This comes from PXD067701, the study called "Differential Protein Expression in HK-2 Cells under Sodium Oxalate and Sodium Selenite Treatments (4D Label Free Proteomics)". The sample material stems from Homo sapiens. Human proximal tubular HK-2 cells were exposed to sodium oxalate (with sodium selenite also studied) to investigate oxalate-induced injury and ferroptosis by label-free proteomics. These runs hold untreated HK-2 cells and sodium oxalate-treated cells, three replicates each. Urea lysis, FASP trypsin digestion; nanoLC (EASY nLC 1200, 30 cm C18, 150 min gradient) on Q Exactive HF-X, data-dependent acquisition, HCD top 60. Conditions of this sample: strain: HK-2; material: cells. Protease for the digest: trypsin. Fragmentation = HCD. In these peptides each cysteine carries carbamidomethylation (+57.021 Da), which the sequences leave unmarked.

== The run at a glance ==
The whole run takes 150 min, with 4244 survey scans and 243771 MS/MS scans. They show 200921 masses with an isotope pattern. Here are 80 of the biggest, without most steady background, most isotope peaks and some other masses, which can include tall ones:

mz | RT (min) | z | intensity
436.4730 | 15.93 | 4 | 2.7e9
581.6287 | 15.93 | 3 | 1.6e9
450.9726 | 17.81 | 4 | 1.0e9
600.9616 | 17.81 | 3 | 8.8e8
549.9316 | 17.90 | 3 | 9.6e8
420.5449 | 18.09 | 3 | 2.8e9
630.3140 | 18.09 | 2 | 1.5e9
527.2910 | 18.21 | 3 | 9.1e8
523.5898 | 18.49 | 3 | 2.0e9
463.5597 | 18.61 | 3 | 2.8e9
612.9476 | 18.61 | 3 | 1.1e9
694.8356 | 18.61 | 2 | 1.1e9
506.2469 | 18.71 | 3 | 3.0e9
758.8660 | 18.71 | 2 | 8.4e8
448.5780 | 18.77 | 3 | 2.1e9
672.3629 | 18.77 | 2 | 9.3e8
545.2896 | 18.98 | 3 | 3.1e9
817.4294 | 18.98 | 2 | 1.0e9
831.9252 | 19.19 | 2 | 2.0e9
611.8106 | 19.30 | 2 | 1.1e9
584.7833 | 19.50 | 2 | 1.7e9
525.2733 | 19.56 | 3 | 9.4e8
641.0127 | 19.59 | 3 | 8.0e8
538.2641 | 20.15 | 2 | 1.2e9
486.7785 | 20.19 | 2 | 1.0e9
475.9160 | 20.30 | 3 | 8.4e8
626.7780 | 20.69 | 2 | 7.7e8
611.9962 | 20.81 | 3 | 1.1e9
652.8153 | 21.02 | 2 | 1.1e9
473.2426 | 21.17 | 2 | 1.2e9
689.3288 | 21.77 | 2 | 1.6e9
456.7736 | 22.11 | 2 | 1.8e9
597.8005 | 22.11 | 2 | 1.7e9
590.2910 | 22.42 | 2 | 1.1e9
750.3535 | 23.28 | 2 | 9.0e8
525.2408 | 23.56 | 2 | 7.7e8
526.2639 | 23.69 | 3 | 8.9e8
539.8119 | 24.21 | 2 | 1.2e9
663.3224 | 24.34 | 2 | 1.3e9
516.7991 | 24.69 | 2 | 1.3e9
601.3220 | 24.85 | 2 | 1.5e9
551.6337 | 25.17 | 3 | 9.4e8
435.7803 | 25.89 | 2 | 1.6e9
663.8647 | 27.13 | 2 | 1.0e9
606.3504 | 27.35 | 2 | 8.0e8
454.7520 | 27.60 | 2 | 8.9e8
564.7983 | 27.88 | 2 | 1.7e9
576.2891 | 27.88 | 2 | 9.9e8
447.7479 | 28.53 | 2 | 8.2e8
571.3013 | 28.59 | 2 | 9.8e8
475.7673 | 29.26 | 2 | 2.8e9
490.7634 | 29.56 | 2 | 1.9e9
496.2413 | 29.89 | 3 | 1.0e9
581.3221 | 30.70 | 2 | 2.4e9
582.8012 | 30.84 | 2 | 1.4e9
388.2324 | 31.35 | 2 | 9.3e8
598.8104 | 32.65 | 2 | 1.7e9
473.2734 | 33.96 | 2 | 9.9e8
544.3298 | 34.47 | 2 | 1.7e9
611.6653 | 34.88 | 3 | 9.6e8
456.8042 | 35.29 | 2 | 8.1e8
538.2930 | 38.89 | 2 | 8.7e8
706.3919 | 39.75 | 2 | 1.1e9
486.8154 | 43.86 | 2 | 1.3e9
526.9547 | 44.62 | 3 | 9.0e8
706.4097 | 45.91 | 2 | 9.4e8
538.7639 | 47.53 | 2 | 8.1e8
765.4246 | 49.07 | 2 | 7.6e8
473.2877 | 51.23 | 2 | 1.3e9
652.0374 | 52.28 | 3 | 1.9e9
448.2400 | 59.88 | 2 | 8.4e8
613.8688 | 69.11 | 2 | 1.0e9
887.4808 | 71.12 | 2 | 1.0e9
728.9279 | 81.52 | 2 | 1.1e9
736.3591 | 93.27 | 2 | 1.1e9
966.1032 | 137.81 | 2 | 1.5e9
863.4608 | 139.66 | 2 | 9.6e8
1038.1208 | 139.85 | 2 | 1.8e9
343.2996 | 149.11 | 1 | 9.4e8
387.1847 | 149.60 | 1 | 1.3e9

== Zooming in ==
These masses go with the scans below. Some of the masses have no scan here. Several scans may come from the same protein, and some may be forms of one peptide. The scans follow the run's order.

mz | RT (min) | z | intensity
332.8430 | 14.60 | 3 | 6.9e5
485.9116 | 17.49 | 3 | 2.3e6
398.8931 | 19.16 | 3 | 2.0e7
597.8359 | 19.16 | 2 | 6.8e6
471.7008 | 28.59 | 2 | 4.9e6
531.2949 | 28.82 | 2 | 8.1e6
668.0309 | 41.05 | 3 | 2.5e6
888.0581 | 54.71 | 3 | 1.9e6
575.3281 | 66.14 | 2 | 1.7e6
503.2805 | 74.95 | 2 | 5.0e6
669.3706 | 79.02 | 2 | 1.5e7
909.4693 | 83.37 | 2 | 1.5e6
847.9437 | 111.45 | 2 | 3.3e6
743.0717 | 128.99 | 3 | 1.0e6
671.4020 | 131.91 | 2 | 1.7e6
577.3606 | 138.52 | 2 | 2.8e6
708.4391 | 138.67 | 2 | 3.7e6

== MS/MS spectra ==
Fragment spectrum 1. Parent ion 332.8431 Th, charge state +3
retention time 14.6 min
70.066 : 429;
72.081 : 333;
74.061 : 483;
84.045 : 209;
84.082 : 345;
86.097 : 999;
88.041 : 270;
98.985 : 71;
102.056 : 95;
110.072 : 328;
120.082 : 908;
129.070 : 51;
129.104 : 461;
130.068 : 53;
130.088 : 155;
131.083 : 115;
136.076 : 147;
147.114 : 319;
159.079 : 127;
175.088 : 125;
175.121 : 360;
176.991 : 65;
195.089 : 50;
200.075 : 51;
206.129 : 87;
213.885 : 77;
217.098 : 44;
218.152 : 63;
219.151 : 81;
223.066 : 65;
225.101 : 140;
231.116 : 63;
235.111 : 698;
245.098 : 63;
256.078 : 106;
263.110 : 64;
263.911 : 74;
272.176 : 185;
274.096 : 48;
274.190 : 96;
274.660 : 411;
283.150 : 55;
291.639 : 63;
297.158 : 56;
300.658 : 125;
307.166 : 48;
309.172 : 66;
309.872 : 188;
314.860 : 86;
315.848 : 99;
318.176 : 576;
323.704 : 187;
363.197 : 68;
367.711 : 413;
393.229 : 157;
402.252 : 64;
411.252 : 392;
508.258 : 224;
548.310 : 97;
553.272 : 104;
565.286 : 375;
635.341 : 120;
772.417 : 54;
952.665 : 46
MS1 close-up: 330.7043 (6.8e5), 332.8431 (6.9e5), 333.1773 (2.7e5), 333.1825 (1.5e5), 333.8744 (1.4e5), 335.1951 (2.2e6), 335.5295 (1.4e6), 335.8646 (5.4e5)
Peaks accounted for:
* 175.12 = y1
* 274.19 = y2
* 411.25 = y3
* 206.13 = y3 2+
* 548.31 = y4
* 274.66 = y4 2+
* 635.34 = y5
* 318.18 = y5 2+
* 367.71 = y6 2+
* 309.17 = y5-H2O 2+
* 245.10 = b2-H2O
* 88.04 = a1
* 235.11 = a2
* 225.10 = int. SH
* 72.08 = Imm-V
* 110.07 = Imm-H
* 120.08 = Imm-F
Match: DFVSHHVR (confidence 0.99)

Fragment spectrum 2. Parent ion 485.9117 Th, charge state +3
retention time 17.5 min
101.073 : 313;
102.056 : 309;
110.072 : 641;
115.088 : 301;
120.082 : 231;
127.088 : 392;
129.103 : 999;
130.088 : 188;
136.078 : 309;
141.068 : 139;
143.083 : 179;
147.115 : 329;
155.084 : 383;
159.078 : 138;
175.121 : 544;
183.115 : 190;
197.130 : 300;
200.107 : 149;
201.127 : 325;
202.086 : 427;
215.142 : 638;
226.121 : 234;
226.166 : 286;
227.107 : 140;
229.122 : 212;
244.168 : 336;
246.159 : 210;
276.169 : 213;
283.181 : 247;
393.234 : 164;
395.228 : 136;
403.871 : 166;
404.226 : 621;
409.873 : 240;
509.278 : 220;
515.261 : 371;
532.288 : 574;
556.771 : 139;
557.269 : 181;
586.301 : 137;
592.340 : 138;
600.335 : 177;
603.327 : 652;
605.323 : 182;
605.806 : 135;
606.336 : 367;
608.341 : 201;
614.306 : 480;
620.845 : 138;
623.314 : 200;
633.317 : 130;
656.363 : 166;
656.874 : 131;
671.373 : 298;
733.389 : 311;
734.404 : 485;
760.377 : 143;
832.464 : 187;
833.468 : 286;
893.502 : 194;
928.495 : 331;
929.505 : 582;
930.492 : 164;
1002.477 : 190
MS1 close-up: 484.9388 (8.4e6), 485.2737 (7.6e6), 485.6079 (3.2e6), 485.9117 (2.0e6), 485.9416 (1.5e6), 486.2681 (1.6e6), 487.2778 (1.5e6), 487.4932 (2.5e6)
Peaks accounted for:
* 175.12 = y1
* 246.16 = y2
* 623.31 = y5
* 760.38 = y6
* 1002.48 = y8
* 614.31 = y10 2+
* 409.87 = y10 3+
* 229.12 = b2
* 556.77 = y9-H2O 2+
* 557.27 = y9-NH3 2+
* 201.13 = a2
* 101.07 = Imm-Q
* 102.06 = Imm-E
* 110.07 = Imm-H
* 120.08 = Imm-F
Match: LDPQNQHTFEAR (confidence 0.80)

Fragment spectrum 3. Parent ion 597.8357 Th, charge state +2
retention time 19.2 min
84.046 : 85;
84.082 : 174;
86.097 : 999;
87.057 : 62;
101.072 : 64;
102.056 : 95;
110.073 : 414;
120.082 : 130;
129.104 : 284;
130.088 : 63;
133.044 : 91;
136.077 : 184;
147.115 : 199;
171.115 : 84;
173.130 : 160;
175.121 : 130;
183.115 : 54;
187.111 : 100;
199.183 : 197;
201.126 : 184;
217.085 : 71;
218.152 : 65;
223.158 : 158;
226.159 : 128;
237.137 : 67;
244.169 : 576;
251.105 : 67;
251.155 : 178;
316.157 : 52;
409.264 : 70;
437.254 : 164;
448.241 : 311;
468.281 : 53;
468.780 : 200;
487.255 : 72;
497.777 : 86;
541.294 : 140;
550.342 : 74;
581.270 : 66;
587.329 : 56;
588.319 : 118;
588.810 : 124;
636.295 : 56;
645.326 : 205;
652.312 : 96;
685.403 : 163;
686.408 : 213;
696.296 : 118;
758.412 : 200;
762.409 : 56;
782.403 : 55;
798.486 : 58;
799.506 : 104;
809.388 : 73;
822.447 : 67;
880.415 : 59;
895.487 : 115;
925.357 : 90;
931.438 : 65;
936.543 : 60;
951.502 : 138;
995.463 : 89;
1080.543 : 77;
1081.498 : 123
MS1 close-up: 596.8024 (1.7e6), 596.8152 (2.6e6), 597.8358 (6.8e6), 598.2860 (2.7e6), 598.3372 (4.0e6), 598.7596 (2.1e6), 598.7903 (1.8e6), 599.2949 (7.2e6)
Peaks accounted for:
* 147.12 = y1
* 244.17 = y2
* 645.33 = y6
* 758.41 = y7
* 448.24 = y8 2+
* 497.78 = y9 2+
* 541.29 = y10 2+
* 201.13 = b2
* 437.25 = b4
* 550.34 = b5
* 951.50 = b9
* 129.10 = y1-H2O
* 130.09 = y1-NH3
* 226.16 = y2-H2O
* 183.12 = b2-H2O
* 173.13 = a2
* 187.11 = int. SV
* 223.16 = int. HI-CO
* 237.14 = int. VH
* 251.16 = int. HI
* 84.05 = Imm-E-H2O
* 84.08 = Imm-K-NH3
* 86.10 = Imm-L/I
* 87.06 = Imm-N
* 102.06 = Imm-E
* 110.07 = Imm-H
Match: ISVHISNAEPK (confidence 0.99)

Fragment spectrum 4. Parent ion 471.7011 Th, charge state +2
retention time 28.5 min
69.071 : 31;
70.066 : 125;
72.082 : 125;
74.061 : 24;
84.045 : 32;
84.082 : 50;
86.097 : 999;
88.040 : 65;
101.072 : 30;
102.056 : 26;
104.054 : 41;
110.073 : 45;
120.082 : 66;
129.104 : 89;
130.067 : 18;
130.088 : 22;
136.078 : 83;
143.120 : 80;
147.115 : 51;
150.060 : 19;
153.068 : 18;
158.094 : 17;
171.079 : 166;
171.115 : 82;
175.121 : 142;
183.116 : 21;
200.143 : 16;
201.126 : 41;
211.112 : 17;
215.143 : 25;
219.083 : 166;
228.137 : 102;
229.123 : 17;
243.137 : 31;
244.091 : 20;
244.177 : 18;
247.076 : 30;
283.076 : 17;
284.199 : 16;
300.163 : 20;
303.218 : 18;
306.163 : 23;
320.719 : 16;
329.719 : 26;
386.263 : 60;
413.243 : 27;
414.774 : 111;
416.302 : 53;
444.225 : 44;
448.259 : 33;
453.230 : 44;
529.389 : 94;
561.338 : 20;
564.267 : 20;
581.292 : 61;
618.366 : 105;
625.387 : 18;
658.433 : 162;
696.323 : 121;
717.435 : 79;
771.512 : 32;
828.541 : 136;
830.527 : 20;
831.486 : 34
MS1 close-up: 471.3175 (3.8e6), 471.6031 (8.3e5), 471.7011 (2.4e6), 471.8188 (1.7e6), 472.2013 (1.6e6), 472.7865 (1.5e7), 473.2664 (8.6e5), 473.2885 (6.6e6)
Peaks accounted for:
* 175.12 = y1
* 306.16 = y2
* 453.23 = y3
* 581.29 = y4
* 696.32 = y5
* 247.08 = b2
* 158.09 = y1-NH3
* 564.27 = y4-NH3
* 88.04 = a1
* 219.08 = a2
* 84.05 = Imm-Q-NH3
* 101.07 = Imm-Q
* 104.05 = Imm-M
* 120.08 = Imm-F
Match: DMDQFMR (confidence 0.85)

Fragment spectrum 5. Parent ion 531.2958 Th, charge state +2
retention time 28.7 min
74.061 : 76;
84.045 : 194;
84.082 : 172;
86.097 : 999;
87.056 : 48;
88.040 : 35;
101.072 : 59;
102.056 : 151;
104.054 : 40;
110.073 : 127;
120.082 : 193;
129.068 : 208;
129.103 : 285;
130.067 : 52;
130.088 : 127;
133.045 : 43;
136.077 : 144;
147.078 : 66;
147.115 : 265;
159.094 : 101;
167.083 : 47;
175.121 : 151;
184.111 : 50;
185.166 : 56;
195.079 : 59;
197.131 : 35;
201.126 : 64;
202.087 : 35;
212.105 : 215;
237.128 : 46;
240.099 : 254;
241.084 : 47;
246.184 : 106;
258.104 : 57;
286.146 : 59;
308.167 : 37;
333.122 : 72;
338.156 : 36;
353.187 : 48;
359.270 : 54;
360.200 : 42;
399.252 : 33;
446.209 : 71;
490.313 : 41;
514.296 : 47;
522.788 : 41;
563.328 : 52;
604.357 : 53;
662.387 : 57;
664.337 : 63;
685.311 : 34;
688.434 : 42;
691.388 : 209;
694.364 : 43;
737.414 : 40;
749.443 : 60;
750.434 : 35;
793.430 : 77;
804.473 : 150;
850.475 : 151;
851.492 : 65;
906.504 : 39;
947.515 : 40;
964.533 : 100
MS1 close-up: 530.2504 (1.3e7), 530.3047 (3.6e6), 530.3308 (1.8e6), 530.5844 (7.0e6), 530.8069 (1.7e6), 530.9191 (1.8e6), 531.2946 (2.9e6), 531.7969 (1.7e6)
Peaks accounted for:
* 147.12 = y1
* 246.18 = y2
* 359.27 = y3
* 490.31 = y4
* 604.36 = y5
* 691.39 = y6
* 804.47 = y7
* 129.10 = y1-H2O
* 130.09 = y1-NH3
* 240.10 = b2-H2O
* 241.08 = b2-NH3
* 353.19 = b3-H2O
* 685.31 = b6-H2O
* 102.06 = a1
* 201.13 = int. LS
* 202.09 = int. SN
* 84.05 = Imm-E-H2O
* 84.08 = Imm-K-NH3
* 86.10 = Imm-L/I
* 87.06 = Imm-N
* 101.07 = Imm-Q
* 104.05 = Imm-M
Match: EQLSNMIVK (confidence 0.99)

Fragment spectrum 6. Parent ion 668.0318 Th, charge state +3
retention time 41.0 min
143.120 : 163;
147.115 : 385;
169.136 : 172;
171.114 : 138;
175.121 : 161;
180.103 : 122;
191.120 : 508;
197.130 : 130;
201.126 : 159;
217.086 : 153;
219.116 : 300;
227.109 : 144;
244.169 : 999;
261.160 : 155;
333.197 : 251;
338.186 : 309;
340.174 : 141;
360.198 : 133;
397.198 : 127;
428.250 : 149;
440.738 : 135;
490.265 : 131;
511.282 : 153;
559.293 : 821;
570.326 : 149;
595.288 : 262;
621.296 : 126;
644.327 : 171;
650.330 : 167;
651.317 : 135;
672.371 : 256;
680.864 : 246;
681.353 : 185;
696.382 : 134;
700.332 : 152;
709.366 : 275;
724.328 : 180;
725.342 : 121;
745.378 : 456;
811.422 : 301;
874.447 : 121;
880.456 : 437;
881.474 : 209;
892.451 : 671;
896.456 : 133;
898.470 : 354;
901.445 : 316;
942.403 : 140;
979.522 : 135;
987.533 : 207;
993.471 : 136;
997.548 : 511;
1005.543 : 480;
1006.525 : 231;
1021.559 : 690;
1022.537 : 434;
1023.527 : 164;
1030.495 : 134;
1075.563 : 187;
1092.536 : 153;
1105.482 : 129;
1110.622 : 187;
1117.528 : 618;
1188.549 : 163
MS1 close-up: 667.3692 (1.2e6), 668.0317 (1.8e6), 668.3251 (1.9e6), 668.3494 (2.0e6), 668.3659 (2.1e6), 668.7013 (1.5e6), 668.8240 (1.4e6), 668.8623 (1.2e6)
Peaks accounted for:
* 147.12 = y1
* 244.17 = y2
* 644.33 = y6
* 745.38 = y7
* 892.45 = y8
* 1005.54 = y9
* 570.33 = b6
* 811.42 = b9
* 898.47 = b10
* 997.55 = b11
* 1110.62 = b12
* 511.28 = y5-H2O
* 874.45 = y8-H2O
* 987.53 = y9-H2O
* 880.46 = b10-H2O
* 440.74 = b10-H2O 2+
* 979.52 = b11-H2O
* 490.27 = b11-H2O 2+
Match: KVASPSPSGSVLFTDEGVPK (confidence 0.90)
Further peaks fit a co-eluting peptide: FASENDLPEWK (2+, m/z 668.33): b2 219.12, y2 333.20, y4 559.29, y7 901.45, y8 1030.50, y9 1117.53

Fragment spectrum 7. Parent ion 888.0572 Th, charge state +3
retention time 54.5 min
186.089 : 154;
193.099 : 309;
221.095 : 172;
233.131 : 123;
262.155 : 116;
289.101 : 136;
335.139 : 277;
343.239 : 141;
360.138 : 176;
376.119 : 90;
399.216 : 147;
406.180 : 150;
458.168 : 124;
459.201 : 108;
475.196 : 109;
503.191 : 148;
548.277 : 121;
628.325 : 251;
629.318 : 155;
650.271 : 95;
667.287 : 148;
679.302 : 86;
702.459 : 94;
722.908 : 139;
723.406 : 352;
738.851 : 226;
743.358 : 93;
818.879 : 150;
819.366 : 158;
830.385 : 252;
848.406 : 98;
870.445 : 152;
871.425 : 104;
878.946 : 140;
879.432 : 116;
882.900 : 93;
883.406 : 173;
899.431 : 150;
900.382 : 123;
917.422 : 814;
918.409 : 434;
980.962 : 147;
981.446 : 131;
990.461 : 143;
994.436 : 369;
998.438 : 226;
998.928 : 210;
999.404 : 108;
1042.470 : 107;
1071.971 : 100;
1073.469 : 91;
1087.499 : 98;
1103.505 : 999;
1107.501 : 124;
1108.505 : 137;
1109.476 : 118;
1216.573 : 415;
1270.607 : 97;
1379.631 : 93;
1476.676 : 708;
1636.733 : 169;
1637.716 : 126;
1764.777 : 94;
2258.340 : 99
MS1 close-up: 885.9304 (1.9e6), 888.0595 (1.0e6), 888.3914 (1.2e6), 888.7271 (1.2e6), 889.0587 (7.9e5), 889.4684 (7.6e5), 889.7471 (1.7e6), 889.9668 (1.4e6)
Peaks accounted for:
* 262.16 = y2
* 399.22 = y3
* 628.33 = y5
* 743.36 = y6
* 830.39 = y7
* 917.42 = y8
* 459.20 = y8 2+
* 1103.51 = y9
* 1216.57 = y10
* 1379.63 = y11
* 1476.68 = y12
* 738.85 = y12 2+
* 1636.73 = y13
* 818.88 = y13 2+
* 1764.78 = y15
* 882.90 = y15 2+
* 918.41 = y16 2+
* 998.44 = y17 2+
* 1071.97 = y18 2+
* 221.10 = b2
* 335.14 = b3
* 406.18 = b4
* 667.29 = b6
* 900.38 = y8-NH3
* 503.19 = b5-NH3
* 650.27 = b6-NH3
* 193.10 = a2
* 186.09 = int. NA
* 289.10 = int. CAG
* 360.14 = int. CAGA
* 883.41 = y15 2+ iso1
Match: GYNANFCAGACPYLWSSDTQHSR (confidence 0.99)

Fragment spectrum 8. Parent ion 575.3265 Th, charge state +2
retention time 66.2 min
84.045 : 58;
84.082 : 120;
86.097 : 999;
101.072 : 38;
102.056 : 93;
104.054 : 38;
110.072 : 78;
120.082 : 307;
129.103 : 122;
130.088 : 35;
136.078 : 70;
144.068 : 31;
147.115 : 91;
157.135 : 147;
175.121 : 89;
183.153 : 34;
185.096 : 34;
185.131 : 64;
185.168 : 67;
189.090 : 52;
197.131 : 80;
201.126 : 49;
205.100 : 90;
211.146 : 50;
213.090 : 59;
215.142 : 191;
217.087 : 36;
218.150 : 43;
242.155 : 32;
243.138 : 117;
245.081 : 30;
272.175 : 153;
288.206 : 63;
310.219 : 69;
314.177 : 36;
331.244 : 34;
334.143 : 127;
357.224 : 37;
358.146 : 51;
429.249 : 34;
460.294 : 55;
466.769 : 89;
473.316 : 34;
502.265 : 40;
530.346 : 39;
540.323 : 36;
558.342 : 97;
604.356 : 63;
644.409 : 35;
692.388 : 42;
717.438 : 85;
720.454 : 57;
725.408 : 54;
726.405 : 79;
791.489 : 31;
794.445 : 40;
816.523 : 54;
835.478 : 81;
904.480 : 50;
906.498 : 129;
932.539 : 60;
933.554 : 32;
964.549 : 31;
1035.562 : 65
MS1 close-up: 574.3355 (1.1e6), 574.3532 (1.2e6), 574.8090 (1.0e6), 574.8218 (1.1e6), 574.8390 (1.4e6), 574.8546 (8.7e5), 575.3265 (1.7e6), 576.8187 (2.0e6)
Peaks accounted for:
* 147.12 = y1
* 473.32 = y4
* 604.36 = y5
* 717.44 = y6
* 816.52 = y7
* 205.10 = b2
* 334.14 = b3
* 904.48 = b8
* 129.10 = y1-H2O
* 130.09 = y1-NH3
* 357.22 = y3-NH3
* 84.05 = Imm-E-H2O
* 84.08 = Imm-K-NH3
* 86.10 = Imm-L/I
* 101.07 = Imm-Q
* 102.06 = Imm-E
* 104.05 = Imm-M
* 120.08 = Imm-F
Match: FGEVLMVQVK (confidence 0.85)

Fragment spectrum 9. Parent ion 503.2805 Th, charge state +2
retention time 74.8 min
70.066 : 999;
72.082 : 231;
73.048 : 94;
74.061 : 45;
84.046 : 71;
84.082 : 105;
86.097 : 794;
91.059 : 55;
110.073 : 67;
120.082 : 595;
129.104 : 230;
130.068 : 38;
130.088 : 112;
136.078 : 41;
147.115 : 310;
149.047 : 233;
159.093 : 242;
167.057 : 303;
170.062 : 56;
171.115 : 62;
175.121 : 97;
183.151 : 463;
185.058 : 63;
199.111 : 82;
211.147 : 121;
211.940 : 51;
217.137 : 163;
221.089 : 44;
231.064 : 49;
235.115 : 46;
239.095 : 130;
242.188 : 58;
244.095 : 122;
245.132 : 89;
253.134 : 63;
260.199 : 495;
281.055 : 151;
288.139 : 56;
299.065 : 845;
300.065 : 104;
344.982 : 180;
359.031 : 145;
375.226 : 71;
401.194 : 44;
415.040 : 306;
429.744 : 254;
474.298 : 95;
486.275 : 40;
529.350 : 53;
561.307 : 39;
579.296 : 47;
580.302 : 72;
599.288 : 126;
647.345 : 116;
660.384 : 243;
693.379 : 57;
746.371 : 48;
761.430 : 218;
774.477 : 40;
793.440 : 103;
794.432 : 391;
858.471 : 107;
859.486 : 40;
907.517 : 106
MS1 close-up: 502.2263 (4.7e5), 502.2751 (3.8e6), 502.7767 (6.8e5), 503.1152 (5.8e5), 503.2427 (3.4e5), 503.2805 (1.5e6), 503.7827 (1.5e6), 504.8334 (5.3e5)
Peaks accounted for:
* 147.12 = y1
* 260.20 = y2
* 375.23 = y3
* 474.30 = y4
* 660.38 = y5
* 761.43 = y6
* 858.47 = y7
* 429.74 = y7 2+
* 245.13 = b2
* 746.37 = b6
* 129.10 = y1-H2O
* 130.09 = y1-NH3
* 242.19 = y2-H2O
* 217.14 = a2
* 171.12 = int. PT-CO
* 199.11 = int. PT
* 288.14 = int. TW
* 599.29 = int. PTWVD
* 70.07 = Imm-P
* 72.08 = Imm-V
* 74.06 = Imm-T
* 84.08 = Imm-K-NH3
* 86.10 = Imm-L/I
* 120.08 = Imm-F
* 159.09 = Imm-W
Match: FPTWVDLK (confidence 0.99)

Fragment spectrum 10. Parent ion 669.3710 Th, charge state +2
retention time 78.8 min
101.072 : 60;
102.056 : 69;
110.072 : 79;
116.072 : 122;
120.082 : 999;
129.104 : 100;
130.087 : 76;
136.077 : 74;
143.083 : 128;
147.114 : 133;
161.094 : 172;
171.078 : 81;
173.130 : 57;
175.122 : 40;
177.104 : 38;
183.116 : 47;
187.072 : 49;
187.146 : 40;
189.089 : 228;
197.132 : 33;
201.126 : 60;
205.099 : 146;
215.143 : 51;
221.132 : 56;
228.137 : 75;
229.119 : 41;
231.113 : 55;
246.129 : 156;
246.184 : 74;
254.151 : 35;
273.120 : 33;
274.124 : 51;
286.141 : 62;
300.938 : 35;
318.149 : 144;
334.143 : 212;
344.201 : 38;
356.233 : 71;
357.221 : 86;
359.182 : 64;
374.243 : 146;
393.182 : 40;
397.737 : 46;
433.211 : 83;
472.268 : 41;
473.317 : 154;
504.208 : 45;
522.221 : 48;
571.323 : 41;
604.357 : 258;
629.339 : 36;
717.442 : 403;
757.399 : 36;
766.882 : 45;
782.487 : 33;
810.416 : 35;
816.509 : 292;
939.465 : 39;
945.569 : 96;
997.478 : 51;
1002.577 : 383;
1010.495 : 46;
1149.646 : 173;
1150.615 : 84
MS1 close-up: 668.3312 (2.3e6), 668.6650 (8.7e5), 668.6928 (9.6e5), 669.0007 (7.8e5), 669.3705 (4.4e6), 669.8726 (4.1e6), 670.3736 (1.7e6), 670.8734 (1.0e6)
Compared with scan 8, this peptide measures about 188.09 Da heavier. The peaks in common include that scan's y1, y4, y5, y6 and y7. Shifted by that mass: scan 8's b2 to 393.18 (b4 here), b3 to 522.22 (b5 here).
Peaks accounted for:
* 147.11 = y1
* 246.18 = y2
* 374.24 = y3
* 473.32 = y4
* 604.36 = y5
* 717.44 = y6
* 816.51 = y7
* 1002.58 = y9
* 1149.65 = y10
* 189.09 = b2
* 393.18 = b4
* 522.22 = b5
* 129.10 = y1-H2O
* 130.09 = y1-NH3
* 356.23 = y3-H2O
* 357.22 = y3-NH3
* 171.08 = b2-H2O
* 318.15 = b3-H2O
* 161.09 = a2
* 177.10 = int. FG-CO
* 187.07 = int. GE
* 201.13 = int. EV-CO
* 205.10 = int. FG
* 228.14 = int. VQ
* 229.12 = int. EV
* 286.14 = int. GEV
* 334.14 = int. FGE
* 359.18 = int. MVQ
* 433.21 = int. FGEV
* 472.27 = int. LMVQ
* 101.07 = Imm-Q
* 102.06 = Imm-E
* 120.08 = Imm-F
Match: STFGEVLMVQVK (confidence 0.99)

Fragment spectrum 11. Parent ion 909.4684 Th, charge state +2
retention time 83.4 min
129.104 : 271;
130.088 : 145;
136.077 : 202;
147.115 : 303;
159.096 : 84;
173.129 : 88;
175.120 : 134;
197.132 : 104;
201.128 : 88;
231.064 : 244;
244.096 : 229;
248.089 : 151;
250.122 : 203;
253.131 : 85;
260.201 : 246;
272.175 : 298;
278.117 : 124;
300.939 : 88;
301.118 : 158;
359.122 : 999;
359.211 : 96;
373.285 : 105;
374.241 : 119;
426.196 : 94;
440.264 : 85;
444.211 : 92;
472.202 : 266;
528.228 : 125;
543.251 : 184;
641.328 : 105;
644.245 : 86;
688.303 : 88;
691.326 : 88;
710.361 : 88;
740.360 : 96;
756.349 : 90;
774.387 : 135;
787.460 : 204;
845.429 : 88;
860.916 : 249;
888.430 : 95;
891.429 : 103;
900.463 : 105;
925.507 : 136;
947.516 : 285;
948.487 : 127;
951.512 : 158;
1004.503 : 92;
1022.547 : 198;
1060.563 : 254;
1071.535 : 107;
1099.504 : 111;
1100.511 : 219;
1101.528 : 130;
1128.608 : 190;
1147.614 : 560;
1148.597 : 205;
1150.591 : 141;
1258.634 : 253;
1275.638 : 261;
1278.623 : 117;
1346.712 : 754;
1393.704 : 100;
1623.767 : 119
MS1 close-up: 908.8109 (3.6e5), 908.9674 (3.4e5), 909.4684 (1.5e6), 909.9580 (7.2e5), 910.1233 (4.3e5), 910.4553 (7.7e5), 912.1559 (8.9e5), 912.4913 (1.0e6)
Peaks accounted for:
* 147.12 = y1
* 260.20 = y2
* 373.29 = y3
* 787.46 = y7
* 1060.56 = y9
* 1147.61 = y10
* 1275.64 = y11
* 1346.71 = y12
* 231.06 = b2
* 359.12 = b3
* 472.20 = b4
* 543.25 = b5
* 129.10 = y1-H2O
* 130.09 = y1-NH3
* 1258.63 = y11-NH3
* 444.21 = a4
* 900.46 = parent-H2O 2+
* 244.10 = int. DQ
Match: DDQIAQSLCGEDLIIK (confidence 0.99)

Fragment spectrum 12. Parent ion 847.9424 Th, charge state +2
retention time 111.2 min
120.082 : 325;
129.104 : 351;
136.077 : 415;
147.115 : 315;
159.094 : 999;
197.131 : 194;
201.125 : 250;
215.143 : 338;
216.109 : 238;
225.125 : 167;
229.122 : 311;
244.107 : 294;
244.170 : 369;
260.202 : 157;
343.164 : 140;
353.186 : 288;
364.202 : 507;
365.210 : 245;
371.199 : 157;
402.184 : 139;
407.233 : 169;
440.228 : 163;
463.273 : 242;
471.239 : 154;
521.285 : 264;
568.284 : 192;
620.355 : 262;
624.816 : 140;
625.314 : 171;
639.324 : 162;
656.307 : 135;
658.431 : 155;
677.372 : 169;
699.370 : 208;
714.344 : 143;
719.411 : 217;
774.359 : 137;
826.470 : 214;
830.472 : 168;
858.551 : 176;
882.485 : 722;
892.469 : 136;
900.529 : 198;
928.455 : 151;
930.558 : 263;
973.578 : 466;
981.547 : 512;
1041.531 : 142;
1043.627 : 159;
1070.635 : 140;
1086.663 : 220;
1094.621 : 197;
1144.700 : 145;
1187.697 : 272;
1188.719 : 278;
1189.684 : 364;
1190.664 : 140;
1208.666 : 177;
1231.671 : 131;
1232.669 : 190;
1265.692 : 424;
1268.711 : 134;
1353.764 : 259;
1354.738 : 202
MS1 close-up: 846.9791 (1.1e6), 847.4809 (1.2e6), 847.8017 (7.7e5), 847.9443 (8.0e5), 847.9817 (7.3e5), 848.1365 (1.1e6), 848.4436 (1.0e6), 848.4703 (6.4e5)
Peaks accounted for:
* 147.12 = y1
* 244.17 = y2
* 407.23 = y3
* 521.29 = y4
* 620.36 = y5
* 719.41 = y6
* 882.49 = y7
* 981.55 = y8
* 1094.62 = y9
* 1208.67 = y10
* 1265.69 = y11
* 129.10 = y1-H2O
* 471.24 = int. WGNL
* 136.08 = Imm-Y
* 159.09 = Imm-W
Match: DAGWGNLVYVVNYPK (confidence 0.99)

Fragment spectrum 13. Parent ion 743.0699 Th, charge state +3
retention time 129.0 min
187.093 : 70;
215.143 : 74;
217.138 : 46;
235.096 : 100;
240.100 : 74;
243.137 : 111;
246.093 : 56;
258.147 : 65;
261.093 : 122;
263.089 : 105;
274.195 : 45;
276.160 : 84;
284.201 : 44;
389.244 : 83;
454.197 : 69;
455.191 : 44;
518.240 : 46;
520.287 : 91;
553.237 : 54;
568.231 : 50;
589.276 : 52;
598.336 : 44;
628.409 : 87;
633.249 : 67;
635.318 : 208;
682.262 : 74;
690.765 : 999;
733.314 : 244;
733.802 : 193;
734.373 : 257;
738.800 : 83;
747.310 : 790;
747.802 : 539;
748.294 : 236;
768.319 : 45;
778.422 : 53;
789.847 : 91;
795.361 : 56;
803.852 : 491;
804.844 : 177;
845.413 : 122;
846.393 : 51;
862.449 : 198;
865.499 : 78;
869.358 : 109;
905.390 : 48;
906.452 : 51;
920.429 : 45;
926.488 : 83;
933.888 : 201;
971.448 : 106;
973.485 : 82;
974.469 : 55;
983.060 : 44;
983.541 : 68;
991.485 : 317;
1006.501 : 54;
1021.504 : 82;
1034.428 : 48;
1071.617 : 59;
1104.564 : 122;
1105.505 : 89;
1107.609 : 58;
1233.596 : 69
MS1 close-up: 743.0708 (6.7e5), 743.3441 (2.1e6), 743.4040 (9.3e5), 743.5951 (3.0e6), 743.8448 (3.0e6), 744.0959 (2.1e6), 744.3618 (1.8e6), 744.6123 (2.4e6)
Peaks accounted for:
* 274.20 = y2
* 778.42 = y6
* 906.45 = y7
* 1021.50 = y8
* 598.34 = b5
* 865.50 = b8
* 1107.61 = b10
Match: RLAQEPLGLEVDQFLEDVR (confidence 0.90)

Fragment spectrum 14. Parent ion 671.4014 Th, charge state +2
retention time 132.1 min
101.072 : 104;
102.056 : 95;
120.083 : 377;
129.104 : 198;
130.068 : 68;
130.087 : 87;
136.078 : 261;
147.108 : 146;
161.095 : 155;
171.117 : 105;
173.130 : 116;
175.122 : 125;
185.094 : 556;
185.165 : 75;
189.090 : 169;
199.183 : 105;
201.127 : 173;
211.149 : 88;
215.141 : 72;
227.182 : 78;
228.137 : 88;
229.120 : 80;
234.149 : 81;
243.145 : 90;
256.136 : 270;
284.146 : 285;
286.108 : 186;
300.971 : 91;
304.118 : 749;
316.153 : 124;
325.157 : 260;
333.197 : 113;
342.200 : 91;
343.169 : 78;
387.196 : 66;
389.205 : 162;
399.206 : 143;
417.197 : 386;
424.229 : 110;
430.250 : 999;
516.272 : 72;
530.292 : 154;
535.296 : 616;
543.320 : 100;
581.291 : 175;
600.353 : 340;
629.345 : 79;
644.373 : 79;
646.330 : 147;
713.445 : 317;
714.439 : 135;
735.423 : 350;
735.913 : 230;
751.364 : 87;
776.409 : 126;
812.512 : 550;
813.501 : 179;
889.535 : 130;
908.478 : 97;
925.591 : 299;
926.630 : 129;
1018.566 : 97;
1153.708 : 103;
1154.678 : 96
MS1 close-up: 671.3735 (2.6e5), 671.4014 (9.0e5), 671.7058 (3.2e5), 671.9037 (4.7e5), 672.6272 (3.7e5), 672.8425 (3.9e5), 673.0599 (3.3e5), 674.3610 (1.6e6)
Peaks accounted for:
* 333.20 = y2
* 430.25 = y3
* 543.32 = y4
* 600.35 = y5
* 713.45 = y6
* 812.51 = y7
* 925.59 = y8
* 1153.71 = y10
* 189.09 = b2
* 304.12 = b3
* 417.20 = b4
* 530.29 = b5
* 629.35 = b6
* 129.10 = y1-H2O
* 130.09 = y1-NH3
* 286.11 = b3-H2O
* 161.10 = a2
* 389.21 = a4
* 316.15 = int. SDL
Match: TSDLIVLGLPWK (confidence 0.99)

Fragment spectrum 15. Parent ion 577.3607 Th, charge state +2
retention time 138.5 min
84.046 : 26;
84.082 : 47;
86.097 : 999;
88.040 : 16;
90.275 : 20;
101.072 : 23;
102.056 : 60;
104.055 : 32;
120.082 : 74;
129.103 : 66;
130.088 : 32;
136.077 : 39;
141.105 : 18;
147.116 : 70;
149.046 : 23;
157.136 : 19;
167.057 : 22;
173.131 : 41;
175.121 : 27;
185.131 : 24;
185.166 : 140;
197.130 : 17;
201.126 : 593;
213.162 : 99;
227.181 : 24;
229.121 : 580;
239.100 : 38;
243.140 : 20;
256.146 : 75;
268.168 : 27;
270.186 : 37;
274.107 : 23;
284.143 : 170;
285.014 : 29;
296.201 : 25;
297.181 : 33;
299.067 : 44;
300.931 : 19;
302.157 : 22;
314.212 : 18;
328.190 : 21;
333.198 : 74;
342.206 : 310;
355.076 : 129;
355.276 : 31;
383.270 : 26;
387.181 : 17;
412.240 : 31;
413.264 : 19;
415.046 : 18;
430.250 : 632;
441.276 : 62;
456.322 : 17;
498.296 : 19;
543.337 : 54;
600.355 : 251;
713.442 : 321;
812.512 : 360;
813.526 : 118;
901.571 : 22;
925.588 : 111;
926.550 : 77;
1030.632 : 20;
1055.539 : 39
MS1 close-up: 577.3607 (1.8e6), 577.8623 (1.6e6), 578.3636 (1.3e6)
Compared with scan 14, the neutral mass is about 188.08 Da lighter. Shared peaks include scan 14's y2, y3, y5, y6 and y7. Shifted by that mass: scan 14's b4 to 229.12 (b2 here), b5 to 342.21 (b3 here).
Peaks accounted for:
* 147.12 = y1
* 333.20 = y2
* 430.25 = y3
* 543.34 = y4
* 600.36 = y5
* 713.44 = y6
* 812.51 = y7
* 229.12 = b2
* 342.21 = b3
* 441.28 = b4
* 129.10 = y1-H2O
* 130.09 = y1-NH3
* 412.24 = y3-H2O
* 88.04 = a1
* 201.13 = a2
* 314.21 = a3
* 185.17 = int. IV-CO
* 213.16 = int. IV
* 256.15 = int. PW-CO
* 268.17 = int. GLP
* 270.19 = int. VLG
* 284.14 = int. PW
* 383.27 = int. IVLG
* 84.08 = Imm-K-NH3
* 86.10 = Imm-L/I
Match: DLIVLGLPWK (confidence 0.99)

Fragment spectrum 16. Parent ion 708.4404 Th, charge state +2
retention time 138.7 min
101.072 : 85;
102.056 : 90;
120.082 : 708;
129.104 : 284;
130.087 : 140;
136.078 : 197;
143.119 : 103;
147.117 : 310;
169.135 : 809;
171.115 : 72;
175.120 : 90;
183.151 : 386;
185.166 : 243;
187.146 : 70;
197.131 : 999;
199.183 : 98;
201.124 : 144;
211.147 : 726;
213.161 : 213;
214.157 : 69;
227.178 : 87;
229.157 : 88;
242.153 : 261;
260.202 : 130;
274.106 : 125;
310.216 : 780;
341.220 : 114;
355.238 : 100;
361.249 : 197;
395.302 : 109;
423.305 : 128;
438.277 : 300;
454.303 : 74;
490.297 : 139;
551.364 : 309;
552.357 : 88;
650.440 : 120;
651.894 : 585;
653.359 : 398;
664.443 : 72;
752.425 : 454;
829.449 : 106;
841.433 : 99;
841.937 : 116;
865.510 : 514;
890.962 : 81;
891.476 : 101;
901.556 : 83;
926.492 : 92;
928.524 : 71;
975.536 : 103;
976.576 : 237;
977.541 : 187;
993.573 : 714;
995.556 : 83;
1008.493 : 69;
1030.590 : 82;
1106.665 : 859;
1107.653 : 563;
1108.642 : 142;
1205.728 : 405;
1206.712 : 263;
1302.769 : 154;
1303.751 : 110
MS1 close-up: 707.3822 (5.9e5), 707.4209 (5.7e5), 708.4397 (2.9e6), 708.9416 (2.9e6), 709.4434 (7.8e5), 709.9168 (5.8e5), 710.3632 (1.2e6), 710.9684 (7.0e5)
Peaks accounted for:
* 147.12 = y1
* 260.20 = y2
* 361.25 = y3
* 490.30 = y4
* 653.36 = y5
* 752.43 = y6
* 865.51 = y7
* 993.57 = y8
* 1106.67 = y9
* 1205.73 = y10
* 1302.77 = y11
* 651.89 = y11 2+
* 211.15 = b2
* 310.22 = b3
* 423.31 = b4
* 551.36 = b5
* 664.44 = b6
* 129.10 = y1-H2O
* 130.09 = y1-NH3
* 183.15 = a2
* 169.14 = int. PV-CO
* 185.17 = int. VI-CO
* 197.13 = int. PV
* 213.16 = int. VI
* 214.16 = int. IQ-CO
* 242.15 = int. IQ
* 341.22 = int. VIQ
* 355.24 = int. IQI
* 438.28 = int. PVIQ
* 101.07 = Imm-Q
* 102.06 = Imm-E
* 136.08 = Imm-Y
Match: IPVIQIVYETLK (confidence 0.99)

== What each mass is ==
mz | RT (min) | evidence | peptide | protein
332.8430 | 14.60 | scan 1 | DFVSHHVR | NUCB1
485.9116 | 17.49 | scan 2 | LDPQNQHTFEAR (uncertain) | NUCB1, if the peptide is right
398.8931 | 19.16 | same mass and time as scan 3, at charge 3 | ISVHISNAEPK | TARDBP
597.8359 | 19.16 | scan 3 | ISVHISNAEPK | TARDBP
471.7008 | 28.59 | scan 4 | DMDQFMR | TGFB2
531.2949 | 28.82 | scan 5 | EQLSNMIVK | TGFB2
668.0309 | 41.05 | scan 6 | KVASPSPSGSVLFTDEGVPK | NDUFV3
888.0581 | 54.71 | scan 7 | GYNANFCAGACPYLWSSDTQHSR | TGFB2
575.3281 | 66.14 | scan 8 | FGEVLMVQVK | TARDBP
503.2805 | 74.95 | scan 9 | FPTWVDLK | DDX1
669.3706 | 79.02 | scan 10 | STFGEVLMVQVK | TARDBP
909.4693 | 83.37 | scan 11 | DDQIAQSLCGEDLIIK | TARDBP
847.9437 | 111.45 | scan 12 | DAGWGNLVYVVNYPK | TARDBP
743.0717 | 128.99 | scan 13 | RLAQEPLGLEVDQFLEDVR | NOP53
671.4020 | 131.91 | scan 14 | TSDLIVLGLPWK | TARDBP
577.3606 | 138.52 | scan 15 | DLIVLGLPWK | TARDBP
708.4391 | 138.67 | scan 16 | IPVIQIVYETLK | DDX1

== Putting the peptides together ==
- Scans 3, 8, 10, 11, 12, 14 and 15: 7 peptides of TAR DNA-binding protein 43 (TARDBP, Q13148). These scans cover residues 65-79, 103-114, 125-136, 236-251 and 253-263 of its 414 residues.
- Scans 4, 5 and 7: 3 peptides of Transforming growth factor beta-2 proprotein (TGFB2, P61812). These scans cover residues 28-34, 340-362 and 401-409 of its 414 residues.
- Scans 9 and 16: 2 peptides of ATP-dependent RNA helicase DDX1 (DDX1, Q92499). These scans cover residues 58-69 and 425-432 of its 740 residues.